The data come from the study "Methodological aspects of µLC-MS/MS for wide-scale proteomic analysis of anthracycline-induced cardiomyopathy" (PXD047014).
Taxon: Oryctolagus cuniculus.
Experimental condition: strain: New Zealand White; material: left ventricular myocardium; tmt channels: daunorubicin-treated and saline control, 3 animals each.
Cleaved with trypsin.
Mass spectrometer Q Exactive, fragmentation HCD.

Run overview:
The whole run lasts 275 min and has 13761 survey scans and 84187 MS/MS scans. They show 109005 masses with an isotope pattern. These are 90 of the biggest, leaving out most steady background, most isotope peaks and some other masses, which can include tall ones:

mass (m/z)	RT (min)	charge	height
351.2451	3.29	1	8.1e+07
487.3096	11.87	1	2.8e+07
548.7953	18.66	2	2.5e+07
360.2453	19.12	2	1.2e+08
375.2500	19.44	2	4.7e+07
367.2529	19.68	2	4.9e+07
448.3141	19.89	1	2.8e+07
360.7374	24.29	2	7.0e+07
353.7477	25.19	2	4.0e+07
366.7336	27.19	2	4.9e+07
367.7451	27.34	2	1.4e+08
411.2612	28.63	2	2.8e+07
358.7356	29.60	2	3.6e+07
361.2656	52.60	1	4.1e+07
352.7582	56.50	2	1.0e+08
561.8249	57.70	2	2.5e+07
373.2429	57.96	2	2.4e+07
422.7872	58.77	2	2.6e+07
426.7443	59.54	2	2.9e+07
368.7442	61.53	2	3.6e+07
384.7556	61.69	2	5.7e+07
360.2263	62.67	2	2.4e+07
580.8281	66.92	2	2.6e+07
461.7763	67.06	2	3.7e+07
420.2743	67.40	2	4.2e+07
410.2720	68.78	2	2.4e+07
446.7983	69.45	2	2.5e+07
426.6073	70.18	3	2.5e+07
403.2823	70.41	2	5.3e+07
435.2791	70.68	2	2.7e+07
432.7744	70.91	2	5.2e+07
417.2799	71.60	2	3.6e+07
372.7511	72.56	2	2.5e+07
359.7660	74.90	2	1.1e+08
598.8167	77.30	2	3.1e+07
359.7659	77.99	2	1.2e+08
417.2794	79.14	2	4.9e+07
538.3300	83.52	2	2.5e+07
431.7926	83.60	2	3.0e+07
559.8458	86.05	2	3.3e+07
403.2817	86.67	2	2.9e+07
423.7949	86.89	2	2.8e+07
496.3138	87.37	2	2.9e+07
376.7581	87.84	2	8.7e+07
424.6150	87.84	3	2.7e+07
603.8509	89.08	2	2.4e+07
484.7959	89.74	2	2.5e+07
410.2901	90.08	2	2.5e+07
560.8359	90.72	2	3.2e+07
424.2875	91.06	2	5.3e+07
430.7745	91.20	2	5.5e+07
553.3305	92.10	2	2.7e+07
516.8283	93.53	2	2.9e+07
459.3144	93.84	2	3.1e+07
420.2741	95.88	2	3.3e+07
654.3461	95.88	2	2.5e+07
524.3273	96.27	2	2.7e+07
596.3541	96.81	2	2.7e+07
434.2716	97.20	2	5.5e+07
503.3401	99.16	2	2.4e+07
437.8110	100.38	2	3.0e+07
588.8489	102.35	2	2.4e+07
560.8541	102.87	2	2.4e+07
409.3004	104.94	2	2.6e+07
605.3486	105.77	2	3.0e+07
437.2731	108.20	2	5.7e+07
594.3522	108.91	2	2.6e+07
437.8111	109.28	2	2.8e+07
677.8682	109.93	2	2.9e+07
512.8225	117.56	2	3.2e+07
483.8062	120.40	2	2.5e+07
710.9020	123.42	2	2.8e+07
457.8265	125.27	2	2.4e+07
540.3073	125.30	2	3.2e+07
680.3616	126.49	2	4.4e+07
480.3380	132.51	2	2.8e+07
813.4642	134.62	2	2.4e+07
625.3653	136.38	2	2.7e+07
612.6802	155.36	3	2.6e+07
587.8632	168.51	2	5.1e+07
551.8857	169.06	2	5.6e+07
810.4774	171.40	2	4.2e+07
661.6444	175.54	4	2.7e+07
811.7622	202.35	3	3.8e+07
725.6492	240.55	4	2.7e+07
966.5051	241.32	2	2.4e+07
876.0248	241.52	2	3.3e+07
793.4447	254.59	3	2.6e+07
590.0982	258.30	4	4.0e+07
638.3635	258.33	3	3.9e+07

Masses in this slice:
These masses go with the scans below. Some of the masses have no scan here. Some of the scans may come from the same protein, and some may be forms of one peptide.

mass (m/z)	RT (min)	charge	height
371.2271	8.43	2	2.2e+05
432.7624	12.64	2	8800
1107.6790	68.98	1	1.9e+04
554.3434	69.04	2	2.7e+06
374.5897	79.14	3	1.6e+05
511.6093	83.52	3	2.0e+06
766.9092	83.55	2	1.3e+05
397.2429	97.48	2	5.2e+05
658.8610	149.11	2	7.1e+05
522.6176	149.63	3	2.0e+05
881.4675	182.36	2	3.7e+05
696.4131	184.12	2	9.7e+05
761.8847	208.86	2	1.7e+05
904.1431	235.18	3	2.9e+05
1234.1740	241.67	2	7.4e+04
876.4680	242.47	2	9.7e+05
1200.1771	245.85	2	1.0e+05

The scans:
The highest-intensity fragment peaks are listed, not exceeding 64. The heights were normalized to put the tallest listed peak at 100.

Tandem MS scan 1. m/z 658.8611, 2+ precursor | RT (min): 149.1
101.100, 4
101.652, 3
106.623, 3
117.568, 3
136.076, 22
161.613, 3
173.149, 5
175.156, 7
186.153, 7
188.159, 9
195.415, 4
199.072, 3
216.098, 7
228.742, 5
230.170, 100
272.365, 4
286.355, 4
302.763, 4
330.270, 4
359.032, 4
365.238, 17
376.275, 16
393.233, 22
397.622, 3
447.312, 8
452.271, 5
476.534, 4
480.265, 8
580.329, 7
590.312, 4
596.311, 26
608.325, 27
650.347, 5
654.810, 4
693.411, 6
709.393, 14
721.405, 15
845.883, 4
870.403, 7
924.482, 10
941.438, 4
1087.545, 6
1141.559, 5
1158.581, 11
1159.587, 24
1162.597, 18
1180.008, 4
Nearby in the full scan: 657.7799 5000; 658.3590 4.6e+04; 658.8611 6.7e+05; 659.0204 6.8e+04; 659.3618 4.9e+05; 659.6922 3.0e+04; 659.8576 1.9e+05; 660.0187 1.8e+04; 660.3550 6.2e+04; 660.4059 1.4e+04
Fragment matches: 376.275 (y1 +K[TMT6plex]) | 447.312 (y2 +A) | 596.311 (y3 +C[Methylthio]) | 709.393 (y4 +I) | 924.482 (y6 +SQ) | 393.233 (b1 +[TMT6plex]-Y) | 480.265 (b2 +S) | 608.325 (b3 +Q) | 721.405 (b4 +I) | 870.403 (b5 +C[Methylthio]) | 941.438 (b6 +A) | 590.312 (b3-H2O) | 365.238 (a1) | 452.271 (a2) | 580.329 (a3) | 693.411 (a4) | 650.347 (precursor-NH3++) | 216.098 (int(SQ)) | 136.076 (immonium Y) | 230.170 (whole tag)
Leading candidate: [TMT6plex]-YSQIC[Methylthio]AK[TMT6plex] (prob. 99%)
Source protein: ATP synthase F(1) complex subunit epsilon, mitochondrial (ATP5F1E, G1SEL8)

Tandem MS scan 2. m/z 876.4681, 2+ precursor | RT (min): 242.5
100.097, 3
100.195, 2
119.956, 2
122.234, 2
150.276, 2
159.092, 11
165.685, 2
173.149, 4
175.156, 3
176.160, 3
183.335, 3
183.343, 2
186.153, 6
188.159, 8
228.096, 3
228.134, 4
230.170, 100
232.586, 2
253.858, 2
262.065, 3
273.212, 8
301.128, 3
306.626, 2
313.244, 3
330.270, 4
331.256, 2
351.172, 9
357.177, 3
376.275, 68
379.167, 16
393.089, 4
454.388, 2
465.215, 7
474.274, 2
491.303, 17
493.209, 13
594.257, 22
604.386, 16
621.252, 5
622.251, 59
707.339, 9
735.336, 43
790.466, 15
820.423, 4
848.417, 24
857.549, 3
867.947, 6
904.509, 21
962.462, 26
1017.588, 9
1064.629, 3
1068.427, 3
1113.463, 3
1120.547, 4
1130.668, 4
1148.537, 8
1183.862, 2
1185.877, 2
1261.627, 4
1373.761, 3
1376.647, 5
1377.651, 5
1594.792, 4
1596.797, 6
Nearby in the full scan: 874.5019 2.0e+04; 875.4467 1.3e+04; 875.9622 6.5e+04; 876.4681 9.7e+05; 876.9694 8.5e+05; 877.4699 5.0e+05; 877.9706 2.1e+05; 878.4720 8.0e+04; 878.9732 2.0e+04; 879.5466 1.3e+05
Fragment matches: 376.275 (y1 +K[TMT6plex]) | 491.303 (y2 +D) | 604.386 (y3 +L) | 790.466 (y4 +W) | 904.509 (y5 +N) | 1017.588 (y6 +I) | 1130.668 (y7 +I) | 1373.761 (y9 +NE) | 379.167 (b1 +[TMT6plex]-C[Methylthio]) | 493.209 (b2 +N) | 622.251 (b3 +E) | 735.336 (b4 +I) | 848.417 (b5 +I) | 962.462 (b6 +N) | 1148.537 (b7 +W) | 1261.627 (b8 +L) | 1376.647 (b9 +D) | 474.274 (y2-NH3) | 351.172 (a1) | 465.215 (a2) | 594.257 (a3) | 707.339 (a4) | 820.423 (a5) | 1120.547 (a7) | 867.947 (precursor-NH3++) | 228.134 (int(IN)) | 301.128 (int(NW)) | 357.177 (int(NEI)) | 159.092 (immonium W) | 230.170 (whole tag) | 1377.651 (b9 iso1)
Leading candidate: [TMT6plex]-C[Methylthio]NEIINWLDK[TMT6plex] (prob. 99%)
Source protein: CXADR-like membrane protein (HSPA8, A0A5F9C6Y7)

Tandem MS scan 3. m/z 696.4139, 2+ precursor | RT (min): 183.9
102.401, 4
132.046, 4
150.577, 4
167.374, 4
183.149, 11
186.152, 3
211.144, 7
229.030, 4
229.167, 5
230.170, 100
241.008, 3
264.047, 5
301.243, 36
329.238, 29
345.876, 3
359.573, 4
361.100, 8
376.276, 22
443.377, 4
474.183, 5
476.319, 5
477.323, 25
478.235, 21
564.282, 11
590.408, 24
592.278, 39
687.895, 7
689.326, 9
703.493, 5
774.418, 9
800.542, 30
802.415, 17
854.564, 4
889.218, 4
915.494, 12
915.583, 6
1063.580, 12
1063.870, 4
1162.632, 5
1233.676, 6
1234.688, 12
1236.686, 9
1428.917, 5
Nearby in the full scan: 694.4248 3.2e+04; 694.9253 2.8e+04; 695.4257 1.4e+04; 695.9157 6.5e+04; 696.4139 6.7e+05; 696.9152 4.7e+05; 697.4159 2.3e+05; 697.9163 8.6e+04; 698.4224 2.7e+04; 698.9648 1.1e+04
Fragment matches: 376.276 (y1 +K[TMT6plex]) | 477.323 (y2 +T) | 590.408 (y3 +I) | 703.493 (y4 +I) | 800.542 (y5 +P) | 1063.580 (y7 +C[Methylthio]N) | 329.238 (b1 +[TMT6plex]-V) | 478.235 (b2 +C[Methylthio]) | 592.278 (b3 +N) | 689.326 (b4 +P) | 802.415 (b5 +I) | 915.494 (b6 +I) | 301.243 (a1) | 564.282 (a3) | 774.418 (a5) | 687.895 (precursor-NH3++) | 183.149 (int(PI-CO)) | 211.144 (int(PI)) | 264.047 (int(C[Methylthio]N)) | 361.100 (int(C[Methylthio]NP)) | 474.183 (int(C[Methylthio]NPI)) | 230.170 (whole tag)
Leading candidate: [TMT6plex]-VC[Methylthio]NPIITK[TMT6plex] (prob. 99%)
Source protein: CXADR-like membrane protein (HSPA8, A0A5F9C6Y7)

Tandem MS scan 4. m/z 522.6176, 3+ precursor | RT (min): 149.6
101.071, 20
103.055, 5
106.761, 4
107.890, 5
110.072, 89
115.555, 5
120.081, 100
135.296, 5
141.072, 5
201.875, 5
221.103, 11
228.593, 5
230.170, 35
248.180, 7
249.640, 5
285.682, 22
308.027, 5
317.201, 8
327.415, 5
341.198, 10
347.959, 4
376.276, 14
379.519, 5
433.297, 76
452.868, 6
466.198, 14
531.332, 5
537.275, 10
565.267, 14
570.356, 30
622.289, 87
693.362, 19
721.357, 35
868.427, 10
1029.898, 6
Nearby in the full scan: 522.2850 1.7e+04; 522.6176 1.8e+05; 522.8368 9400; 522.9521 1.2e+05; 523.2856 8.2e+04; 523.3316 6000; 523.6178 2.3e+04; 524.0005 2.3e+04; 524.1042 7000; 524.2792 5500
Fragment matches: 376.276 (y1 +K[TMT6plex]) | 433.297 (y2 +G) | 570.356 (y3 +H) | 285.682 (y3++) | 317.201 (b1 +[TMT6plex]-S) | 466.198 (b2 +C[Methylthio]) | 565.267 (b3 +V) | 622.289 (b4 +G) | 721.357 (b5 +V) | 868.427 (b6 +F) | 341.198 (y4-NH3++) | 537.275 (a3) | 693.362 (a5) | 101.071 (immonium Q) | 110.072 (immonium H) | 120.081 (immonium F) | 230.170 (whole tag)
Leading candidate: [TMT6plex]-SC[Methylthio]VGVFQHGK[TMT6plex] (prob. 99%)
Source protein: CXADR-like membrane protein (HSPA8, A0A5F9C6Y7)

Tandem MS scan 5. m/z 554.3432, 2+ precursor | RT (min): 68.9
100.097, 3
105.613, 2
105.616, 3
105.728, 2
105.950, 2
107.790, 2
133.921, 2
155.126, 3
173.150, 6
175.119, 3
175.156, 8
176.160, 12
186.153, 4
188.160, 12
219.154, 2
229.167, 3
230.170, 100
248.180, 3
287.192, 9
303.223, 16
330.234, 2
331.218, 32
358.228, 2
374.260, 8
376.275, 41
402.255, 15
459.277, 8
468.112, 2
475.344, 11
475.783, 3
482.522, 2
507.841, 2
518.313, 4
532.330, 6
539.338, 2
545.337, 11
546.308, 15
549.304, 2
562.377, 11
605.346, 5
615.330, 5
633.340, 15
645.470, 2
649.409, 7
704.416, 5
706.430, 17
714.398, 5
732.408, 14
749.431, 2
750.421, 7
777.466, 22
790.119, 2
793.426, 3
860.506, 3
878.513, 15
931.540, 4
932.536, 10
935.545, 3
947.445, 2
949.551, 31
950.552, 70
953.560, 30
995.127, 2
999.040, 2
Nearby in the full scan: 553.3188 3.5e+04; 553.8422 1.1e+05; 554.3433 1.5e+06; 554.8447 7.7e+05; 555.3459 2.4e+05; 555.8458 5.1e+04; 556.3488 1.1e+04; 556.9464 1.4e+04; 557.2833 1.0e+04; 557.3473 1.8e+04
Fragment matches: 376.275 (y1 +K[TMT6plex]) | 475.344 (y2 +V) | 562.377 (y3 +S) | 649.409 (y4 +S) | 706.430 (y5 +G) | 777.466 (y6 +A) | 331.218 (b1 +[TMT6plex]-T) | 402.255 (b2 +A) | 459.277 (b3 +G) | 546.308 (b4 +S) | 633.340 (b5 +S) | 732.408 (b6 +V) | 615.330 (b5-H2O) | 714.398 (b6-H2O) | 303.223 (a1) | 374.260 (a2) | 518.313 (a4) | 605.346 (a5) | 704.416 (a6) | 545.337 (precursor-H2O++) | 230.170 (whole tag)
Leading candidate: [TMT6plex]-TAGSSVK[TMT6plex] (prob. 99%)
Source protein: ATP synthase F(1) complex subunit epsilon, mitochondrial (ATP5F1E, G1SEL8)

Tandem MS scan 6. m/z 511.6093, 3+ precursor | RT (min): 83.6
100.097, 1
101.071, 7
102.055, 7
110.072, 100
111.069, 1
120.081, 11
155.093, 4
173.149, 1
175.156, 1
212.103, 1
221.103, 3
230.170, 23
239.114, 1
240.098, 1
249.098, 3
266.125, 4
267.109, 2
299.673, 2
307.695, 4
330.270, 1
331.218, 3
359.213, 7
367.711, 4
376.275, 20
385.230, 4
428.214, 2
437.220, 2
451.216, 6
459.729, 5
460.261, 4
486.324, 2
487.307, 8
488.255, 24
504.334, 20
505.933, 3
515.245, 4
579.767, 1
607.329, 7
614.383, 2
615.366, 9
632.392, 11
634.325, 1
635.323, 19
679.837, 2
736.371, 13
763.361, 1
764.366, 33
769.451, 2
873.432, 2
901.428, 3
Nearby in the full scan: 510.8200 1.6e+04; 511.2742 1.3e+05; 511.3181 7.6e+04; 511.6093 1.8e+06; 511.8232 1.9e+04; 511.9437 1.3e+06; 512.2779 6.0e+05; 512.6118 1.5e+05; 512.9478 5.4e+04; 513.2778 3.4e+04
Fragment matches: 376.275 (y1 +K[TMT6plex]) | 504.334 (y2 +Q) | 632.392 (y3 +Q) | 769.451 (y4 +H) | 385.230 (y4++) | 359.213 (b1 +[TMT6plex]-E) | 488.255 (b2 +E) | 635.323 (b3 +F) | 764.366 (b4 +E) | 901.428 (b5 +H) | 451.216 (b5++) | 515.245 (b6++ +Q) | 486.324 (y2-H2O) | 487.307 (y2-NH3) | 614.383 (y3-H2O) | 615.366 (y3-NH3) | 331.218 (a1) | 460.261 (a2) | 607.329 (a3) | 736.371 (a4) | 873.432 (a5) | 505.933 (precursor-NH3+++) | 239.114 (int(EH-CO)) | 249.098 (int(EH-H2O)) | 266.125 (int(HQ)) | 267.109 (int(EH)) | 101.071 (immonium Q) | 102.055 (immonium E) | 110.072 (immonium H) | 120.081 (immonium F) | 230.170 (whole tag)
Leading candidate: [TMT6plex]-EEFEHQQK[TMT6plex] (prob. 99%)
Source protein: CXADR-like membrane protein (HSPA8, A0A5F9C6Y7)

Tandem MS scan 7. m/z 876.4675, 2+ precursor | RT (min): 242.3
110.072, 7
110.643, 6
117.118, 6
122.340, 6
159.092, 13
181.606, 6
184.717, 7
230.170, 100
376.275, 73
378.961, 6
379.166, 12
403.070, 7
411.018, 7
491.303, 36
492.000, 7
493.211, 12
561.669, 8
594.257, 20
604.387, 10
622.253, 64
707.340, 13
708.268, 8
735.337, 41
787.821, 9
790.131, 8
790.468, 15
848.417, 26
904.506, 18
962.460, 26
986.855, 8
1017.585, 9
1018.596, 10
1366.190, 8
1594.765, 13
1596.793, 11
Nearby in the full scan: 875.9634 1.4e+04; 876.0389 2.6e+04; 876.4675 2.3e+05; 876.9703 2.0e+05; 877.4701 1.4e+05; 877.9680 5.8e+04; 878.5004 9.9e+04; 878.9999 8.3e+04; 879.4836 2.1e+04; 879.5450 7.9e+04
The same precursor as scan 2 and at about the same time. The peaks in common include that scan's b5, b6, y1, y2, y3, y4, y5 and y6.
Fragment matches: 376.275 (y1 +K[TMT6plex]) | 491.303 (y2 +D) | 604.387 (y3 +L) | 790.468 (y4 +W) | 904.506 (y5 +N) | 1017.585 (y6 +I) | 379.166 (b1 +[TMT6plex]-C[Methylthio]) | 493.211 (b2 +N) | 622.253 (b3 +E) | 735.337 (b4 +I) | 848.417 (b5 +I) | 962.460 (b6 +N) | 594.257 (a3) | 707.340 (a4) | 159.092 (immonium W) | 230.170 (whole tag) | 1018.596 (y6 iso1)
Leading candidate: [TMT6plex]-C[Methylthio]NEIINWLDK[TMT6plex] (prob. 99%)
Source protein: CXADR-like membrane protein (HSPA8, A0A5F9C6Y7)

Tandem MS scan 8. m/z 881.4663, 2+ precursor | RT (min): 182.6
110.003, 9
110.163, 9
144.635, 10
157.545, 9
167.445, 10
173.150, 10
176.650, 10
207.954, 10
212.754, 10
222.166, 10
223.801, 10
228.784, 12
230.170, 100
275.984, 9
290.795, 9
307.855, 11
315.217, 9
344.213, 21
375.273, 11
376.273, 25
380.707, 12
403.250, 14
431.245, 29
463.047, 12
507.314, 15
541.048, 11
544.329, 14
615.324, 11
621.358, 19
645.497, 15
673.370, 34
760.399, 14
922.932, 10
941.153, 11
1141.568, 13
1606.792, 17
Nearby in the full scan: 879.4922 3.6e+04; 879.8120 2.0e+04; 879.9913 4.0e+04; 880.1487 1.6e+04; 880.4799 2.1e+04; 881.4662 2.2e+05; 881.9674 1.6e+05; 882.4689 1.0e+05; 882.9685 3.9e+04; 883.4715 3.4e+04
Fragment matches: 376.273 (y1 +K[TMT6plex]) | 507.314 (y2 +M) | 621.358 (y3 +N) | 344.213 (b1 +[TMT6plex]-N) | 431.245 (b2 +S) | 544.329 (b3 +L) | 673.370 (b4 +E) | 760.399 (b5 +S) | 1141.568 (b8 +YAF) | 403.250 (a2) | 230.170 (whole tag)
Leading candidate: [TMT6plex]-NSLESYAFNMK[TMT6plex] (prob. 99%)
Source protein: CXADR-like membrane protein (HSPA8, A0A5F9C6Y7)

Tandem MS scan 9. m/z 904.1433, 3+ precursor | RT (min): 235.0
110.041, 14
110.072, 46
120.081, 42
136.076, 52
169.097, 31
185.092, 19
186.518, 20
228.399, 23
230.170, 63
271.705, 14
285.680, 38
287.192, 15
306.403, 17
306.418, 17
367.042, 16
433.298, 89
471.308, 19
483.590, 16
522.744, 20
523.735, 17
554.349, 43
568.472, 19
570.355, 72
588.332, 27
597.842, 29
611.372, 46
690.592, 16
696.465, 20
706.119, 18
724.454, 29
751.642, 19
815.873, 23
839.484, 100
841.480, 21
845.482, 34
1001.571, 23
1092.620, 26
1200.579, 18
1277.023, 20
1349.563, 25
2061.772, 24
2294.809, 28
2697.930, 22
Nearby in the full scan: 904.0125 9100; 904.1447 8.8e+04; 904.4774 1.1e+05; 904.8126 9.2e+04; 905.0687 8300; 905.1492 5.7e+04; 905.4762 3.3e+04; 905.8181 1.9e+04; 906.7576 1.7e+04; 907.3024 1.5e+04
Relative to scan 4, this peptide measures about 1144.58 Da heavier. Shared peaks include that scan's y2, y3 and y3++.
Fragment matches: 433.298 (y2 +GK[TMT6plex]) | 570.355 (y3 +H) | 285.680 (y3++) | 845.482 (y5 +FQ) | 1001.571 (y7 +GV) | 287.192 (b1 +[TMT6plex]-G) | 554.349 (b4 +PAV) | 611.372 (b5 +G) | 724.454 (b6 +I) | 839.484 (b7 +D) | 1092.620 (b10-H2O) | 696.465 (a6) | 169.097 (int(PA)) | 110.072 (immonium H) | 120.081 (immonium F) | 136.076 (immonium Y) | 230.170 (whole tag)
Leading candidate: [TMT6plex]-GPAVGIDLGTTYSC[Methylthio]VGVFQHGK[TMT6plex] (prob. 90%)
Source protein: CXADR-like membrane protein (HSPA8, A0A5F9C6Y7)

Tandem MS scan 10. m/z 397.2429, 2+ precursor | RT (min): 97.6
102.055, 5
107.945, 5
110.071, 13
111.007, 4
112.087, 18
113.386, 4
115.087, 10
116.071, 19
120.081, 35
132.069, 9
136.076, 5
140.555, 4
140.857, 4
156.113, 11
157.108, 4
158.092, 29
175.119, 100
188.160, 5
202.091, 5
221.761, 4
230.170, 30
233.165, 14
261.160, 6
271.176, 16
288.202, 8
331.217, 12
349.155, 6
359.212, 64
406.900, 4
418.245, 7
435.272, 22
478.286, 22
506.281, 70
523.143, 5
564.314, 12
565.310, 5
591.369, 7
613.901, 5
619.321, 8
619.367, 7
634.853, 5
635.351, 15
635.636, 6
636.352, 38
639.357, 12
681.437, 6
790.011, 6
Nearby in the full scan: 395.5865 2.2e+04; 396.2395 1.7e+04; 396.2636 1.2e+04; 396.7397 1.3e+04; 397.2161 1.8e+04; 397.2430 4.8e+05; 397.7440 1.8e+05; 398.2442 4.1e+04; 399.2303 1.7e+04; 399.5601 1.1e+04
Fragment matches: no assignments
Leading candidate: no confident match

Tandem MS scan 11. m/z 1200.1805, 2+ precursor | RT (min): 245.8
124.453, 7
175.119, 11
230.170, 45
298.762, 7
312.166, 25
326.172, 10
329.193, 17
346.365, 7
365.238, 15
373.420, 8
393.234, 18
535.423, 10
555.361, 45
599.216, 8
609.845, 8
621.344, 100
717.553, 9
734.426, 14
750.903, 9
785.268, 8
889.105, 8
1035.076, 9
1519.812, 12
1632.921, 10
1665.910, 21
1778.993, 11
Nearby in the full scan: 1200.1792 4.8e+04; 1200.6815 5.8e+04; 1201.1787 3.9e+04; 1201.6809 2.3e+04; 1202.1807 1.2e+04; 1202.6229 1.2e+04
Fragment matches: 175.119 (y1 +R) | 329.193 (y3 +PG) | 555.361 (y5 +LL) | 1665.910 (y16) | 1778.993 (y17 +L) | 393.234 (b1 +[TMT6plex]-Y) | 621.344 (b3 +LD) | 734.426 (b4 +L) | 1519.812 (b12) | 1632.921 (b13 +I) | 312.166 (y3-NH3) | 365.238 (a1) | 326.172 (int(DLP)) | 230.170 (whole tag)
Leading candidate: [TMT6plex]-YLDLPSTVTSVNIPDLLPGR (prob. 90%)
Source protein: Fibronectin (FN1, Q28749)

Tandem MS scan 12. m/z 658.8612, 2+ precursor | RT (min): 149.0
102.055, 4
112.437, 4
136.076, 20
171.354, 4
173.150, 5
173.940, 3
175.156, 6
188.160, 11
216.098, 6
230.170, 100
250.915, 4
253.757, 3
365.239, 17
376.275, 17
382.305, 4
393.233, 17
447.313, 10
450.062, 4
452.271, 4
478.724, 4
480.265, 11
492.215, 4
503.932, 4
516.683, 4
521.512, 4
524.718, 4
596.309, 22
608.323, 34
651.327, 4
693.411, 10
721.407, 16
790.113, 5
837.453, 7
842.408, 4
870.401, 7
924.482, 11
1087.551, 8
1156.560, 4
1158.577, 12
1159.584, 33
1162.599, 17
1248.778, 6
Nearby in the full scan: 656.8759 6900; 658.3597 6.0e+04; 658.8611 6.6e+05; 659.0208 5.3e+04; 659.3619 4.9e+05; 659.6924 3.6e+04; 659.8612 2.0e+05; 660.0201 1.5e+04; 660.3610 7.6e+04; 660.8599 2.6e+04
Same precursor as scan 1 and at about the same time. The peaks in common include scan 1's b2, b3, b4, b5, y1, y2, y3 and y6.
Fragment matches: 376.275 (y1 +K[TMT6plex]) | 447.313 (y2 +A) | 596.309 (y3 +C[Methylthio]) | 837.453 (y5 +QI) | 924.482 (y6 +S) | 393.233 (b1 +[TMT6plex]-Y) | 480.265 (b2 +S) | 608.323 (b3 +Q) | 721.407 (b4 +I) | 870.401 (b5 +C[Methylthio]) | 365.239 (a1) | 452.271 (a2) | 693.411 (a4) | 842.408 (a5) | 216.098 (int(SQ)) | 136.076 (immonium Y) | 230.170 (whole tag)
Leading candidate: [TMT6plex]-YSQIC[Methylthio]AK[TMT6plex] (prob. 99%)
Source protein: ATP synthase F(1) complex subunit epsilon, mitochondrial (ATP5F1E, G1SEL8)

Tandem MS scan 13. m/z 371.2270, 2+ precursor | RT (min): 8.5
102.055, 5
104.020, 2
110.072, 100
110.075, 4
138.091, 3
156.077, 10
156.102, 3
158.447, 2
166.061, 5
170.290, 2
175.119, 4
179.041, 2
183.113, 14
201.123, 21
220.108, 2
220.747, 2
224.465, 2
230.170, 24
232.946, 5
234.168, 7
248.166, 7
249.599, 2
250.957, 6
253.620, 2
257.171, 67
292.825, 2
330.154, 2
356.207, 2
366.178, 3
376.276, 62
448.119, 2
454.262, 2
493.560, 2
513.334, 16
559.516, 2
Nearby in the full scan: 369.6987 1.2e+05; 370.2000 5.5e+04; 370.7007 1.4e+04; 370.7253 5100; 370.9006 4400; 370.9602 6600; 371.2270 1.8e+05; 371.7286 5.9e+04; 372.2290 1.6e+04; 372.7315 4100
Fragment matches: no assignments
Leading candidate: none found

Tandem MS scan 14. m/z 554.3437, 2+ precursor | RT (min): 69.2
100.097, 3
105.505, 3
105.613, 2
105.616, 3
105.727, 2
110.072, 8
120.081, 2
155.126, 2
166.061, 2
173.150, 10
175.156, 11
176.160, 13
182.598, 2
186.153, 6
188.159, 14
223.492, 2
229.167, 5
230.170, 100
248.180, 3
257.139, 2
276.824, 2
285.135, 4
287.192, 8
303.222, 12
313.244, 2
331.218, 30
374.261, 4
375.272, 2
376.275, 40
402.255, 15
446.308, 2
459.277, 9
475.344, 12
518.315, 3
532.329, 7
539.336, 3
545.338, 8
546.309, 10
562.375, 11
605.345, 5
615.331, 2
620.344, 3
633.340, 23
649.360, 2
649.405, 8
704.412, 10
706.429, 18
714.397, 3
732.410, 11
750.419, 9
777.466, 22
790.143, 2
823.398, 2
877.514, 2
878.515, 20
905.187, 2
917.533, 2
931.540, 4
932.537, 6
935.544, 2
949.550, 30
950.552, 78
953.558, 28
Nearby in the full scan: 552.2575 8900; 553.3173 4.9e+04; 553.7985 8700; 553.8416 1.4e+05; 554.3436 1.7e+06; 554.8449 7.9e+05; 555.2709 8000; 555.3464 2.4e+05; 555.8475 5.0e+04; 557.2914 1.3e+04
Same precursor as scan 5 and at about the same time. The peaks in common include scan 5's b5, b6, y1, y2, y3, y4, y5 and y6.
Fragment matches: 376.275 (y1 +K[TMT6plex]) | 475.344 (y2 +V) | 562.375 (y3 +S) | 649.405 (y4 +S) | 706.429 (y5 +G) | 777.466 (y6 +A) | 331.218 (b1 +[TMT6plex]-T) | 402.255 (b2 +A) | 459.277 (b3 +G) | 546.309 (b4 +S) | 633.340 (b5 +S) | 732.410 (b6 +V) | 615.331 (b5-H2O) | 714.397 (b6-H2O) | 303.222 (a1) | 374.261 (a2) | 518.315 (a4) | 605.345 (a5) | 704.412 (a6) | 545.338 (precursor-H2O++) | 230.170 (whole tag)
Leading candidate: [TMT6plex]-TAGSSVK[TMT6plex] (prob. 99%)
Source protein: ATP synthase F(1) complex subunit epsilon, mitochondrial (ATP5F1E, G1SEL8)

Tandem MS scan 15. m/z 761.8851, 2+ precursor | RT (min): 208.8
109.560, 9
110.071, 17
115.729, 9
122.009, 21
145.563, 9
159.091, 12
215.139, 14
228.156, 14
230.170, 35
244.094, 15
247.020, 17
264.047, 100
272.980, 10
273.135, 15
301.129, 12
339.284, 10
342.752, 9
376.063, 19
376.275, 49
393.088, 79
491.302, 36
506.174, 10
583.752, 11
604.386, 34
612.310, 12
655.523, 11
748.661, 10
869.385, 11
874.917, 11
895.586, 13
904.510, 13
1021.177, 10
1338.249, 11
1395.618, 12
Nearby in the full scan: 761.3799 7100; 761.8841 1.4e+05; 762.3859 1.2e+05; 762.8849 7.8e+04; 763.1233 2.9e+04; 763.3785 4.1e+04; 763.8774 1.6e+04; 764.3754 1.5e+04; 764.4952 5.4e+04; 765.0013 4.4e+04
Against scan 7, the neutral mass is about 229.16 Da lighter. Recurring here: scan 7's y1, y2, y3 and y5. Shifted by that mass: that scan's b2 to 264.047, b3 to 393.088, b4 to 506.174.
Fragment matches: 376.275 (y1 +K[TMT6plex]) | 491.302 (y2 +D) | 604.386 (y3 +L) | 904.510 (y5 +NW) | 264.047 (b2 +C[Methylthio]N) | 393.088 (b3 +E) | 506.174 (b4 +I) | 247.020 (b2-NH3) | 376.063 (b3-NH3) | 122.009 (a1) | 244.094 (int(NE)) | 273.135 (int(NW-CO)) | 301.129 (int(NW)) | 159.091 (immonium W) | 230.170 (whole tag)
Leading candidate: C[Methylthio]NEIINWLDK[TMT6plex] (prob. 99%)
Source protein: CXADR-like membrane protein (HSPA8, A0A5F9C6Y7)

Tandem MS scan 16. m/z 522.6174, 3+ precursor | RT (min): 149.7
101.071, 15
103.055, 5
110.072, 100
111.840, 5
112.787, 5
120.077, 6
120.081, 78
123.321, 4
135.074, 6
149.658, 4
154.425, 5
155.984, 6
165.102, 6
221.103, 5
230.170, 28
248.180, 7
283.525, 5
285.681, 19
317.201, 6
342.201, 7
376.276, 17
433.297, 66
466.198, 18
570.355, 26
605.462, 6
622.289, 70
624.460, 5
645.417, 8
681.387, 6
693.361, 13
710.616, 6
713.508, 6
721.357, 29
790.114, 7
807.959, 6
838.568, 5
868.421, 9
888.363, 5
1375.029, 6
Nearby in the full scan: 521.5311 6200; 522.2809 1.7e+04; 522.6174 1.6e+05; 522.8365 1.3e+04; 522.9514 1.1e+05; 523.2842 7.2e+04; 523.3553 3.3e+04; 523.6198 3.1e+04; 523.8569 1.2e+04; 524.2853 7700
Same precursor as scan 4 and at about the same time. The peaks in common include that scan's b2, b4, b5, b6, y1, y2, y3 and y3++.
Fragment matches: 376.276 (y1 +K[TMT6plex]) | 433.297 (y2 +G) | 570.355 (y3 +H) | 285.681 (y3++) | 317.201 (b1 +[TMT6plex]-S) | 466.198 (b2 +C[Methylthio]) | 622.289 (b4 +VG) | 721.357 (b5 +V) | 868.421 (b6 +F) | 681.387 (y4-NH3) | 693.361 (a5) | 101.071 (immonium Q) | 110.072 (immonium H) | 120.081 (immonium F) | 230.170 (whole tag)
Leading candidate: [TMT6plex]-SC[Methylthio]VGVFQHGK[TMT6plex] (prob. 99%)
Source protein: CXADR-like membrane protein (HSPA8, A0A5F9C6Y7)

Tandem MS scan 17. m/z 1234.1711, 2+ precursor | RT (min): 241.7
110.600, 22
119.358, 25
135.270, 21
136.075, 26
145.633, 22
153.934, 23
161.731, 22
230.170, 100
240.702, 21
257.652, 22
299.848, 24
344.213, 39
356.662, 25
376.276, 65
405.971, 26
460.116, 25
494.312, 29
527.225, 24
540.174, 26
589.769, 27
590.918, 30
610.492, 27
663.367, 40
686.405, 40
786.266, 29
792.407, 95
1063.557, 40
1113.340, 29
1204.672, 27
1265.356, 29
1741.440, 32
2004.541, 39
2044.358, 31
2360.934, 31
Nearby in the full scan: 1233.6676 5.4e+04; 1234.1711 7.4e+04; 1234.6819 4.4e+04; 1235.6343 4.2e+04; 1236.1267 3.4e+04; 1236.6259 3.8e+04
Fragment matches: 376.276 (y1 +K[TMT6plex]) | 686.405 (y3 +YF) | 344.213 (b1 +[TMT6plex]-N) | 663.367 (b4 +TFA) | 792.407 (b5 +E) | 1063.557 (b8 +ITG) | 136.075 (immonium Y) | 230.170 (whole tag)
Leading candidate: [TMT6plex]-NTFAEITGLSPGVTYYFK[TMT6plex] via the M+1 peak (prob. 85%); else something else (prob. 15%)
Source protein: Fibronectin (FN1, Q28749)

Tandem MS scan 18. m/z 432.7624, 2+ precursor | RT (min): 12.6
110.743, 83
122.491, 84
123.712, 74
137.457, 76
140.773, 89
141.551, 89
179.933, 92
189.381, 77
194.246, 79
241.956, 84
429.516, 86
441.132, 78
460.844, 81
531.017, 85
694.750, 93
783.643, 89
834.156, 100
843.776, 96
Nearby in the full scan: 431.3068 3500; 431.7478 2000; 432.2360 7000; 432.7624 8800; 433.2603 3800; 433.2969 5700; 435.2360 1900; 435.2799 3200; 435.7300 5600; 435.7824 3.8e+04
Fragment matches: no assignments
Leading candidate: unidentified

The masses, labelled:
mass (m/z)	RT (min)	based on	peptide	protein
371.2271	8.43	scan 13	no label	-
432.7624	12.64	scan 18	no label	-
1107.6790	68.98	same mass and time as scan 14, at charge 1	[TMT6plex]-TAGSSVK[TMT6plex]	ATP5F1E
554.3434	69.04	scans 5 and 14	[TMT6plex]-TAGSSVK[TMT6plex]	ATP5F1E
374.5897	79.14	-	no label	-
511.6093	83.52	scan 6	[TMT6plex]-EEFEHQQK[TMT6plex]	HSPA8
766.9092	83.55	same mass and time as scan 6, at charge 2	[TMT6plex]-EEFEHQQK[TMT6plex]	HSPA8
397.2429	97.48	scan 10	no label	-
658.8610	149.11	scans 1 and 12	[TMT6plex]-YSQIC[Methylthio]AK[TMT6plex]	ATP5F1E
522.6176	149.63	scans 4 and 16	[TMT6plex]-SC[Methylthio]VGVFQHGK[TMT6plex]	HSPA8
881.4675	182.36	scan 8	[TMT6plex]-NSLESYAFNMK[TMT6plex]	HSPA8
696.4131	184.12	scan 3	[TMT6plex]-VC[Methylthio]NPIITK[TMT6plex]	HSPA8
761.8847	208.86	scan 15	C[Methylthio]NEIINWLDK[TMT6plex]	HSPA8
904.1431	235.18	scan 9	[TMT6plex]-GPAVGIDLGTTYSC[Methylthio]VGVFQHGK[TMT6plex]	HSPA8
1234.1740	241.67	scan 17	[TMT6plex]-NTFAEITGLSPGVTYYFK[TMT6plex] via the M+1 peak	FN1
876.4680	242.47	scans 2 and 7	[TMT6plex]-C[Methylthio]NEIINWLDK[TMT6plex]	HSPA8
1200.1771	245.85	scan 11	[TMT6plex]-YLDLPSTVTSVNIPDLLPGR	FN1

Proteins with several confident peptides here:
- Scans 1, 5, 12 and 14: 2 peptides of ATP synthase F(1) complex subunit epsilon, mitochondrial (ATP5F1E, G1SEL8). These scans cover residues 15-21 and 38-44 of its 51 residues.
- Scans 2, 3, 4, 6, 7, 8, 9, 15 and 16: 6 peptides of CXADR-like membrane protein (HSPA8, A0A5F9C6Y7). These scans cover residues 275-296, 811-821, 845-854, 861-868 and 873-880 of its 917 residues.
- Scans 11 and 17: 2 peptides of Fibronectin (FN1, Q28749). These scans cover residues 715-734 and 909-926 of its 2427 residues.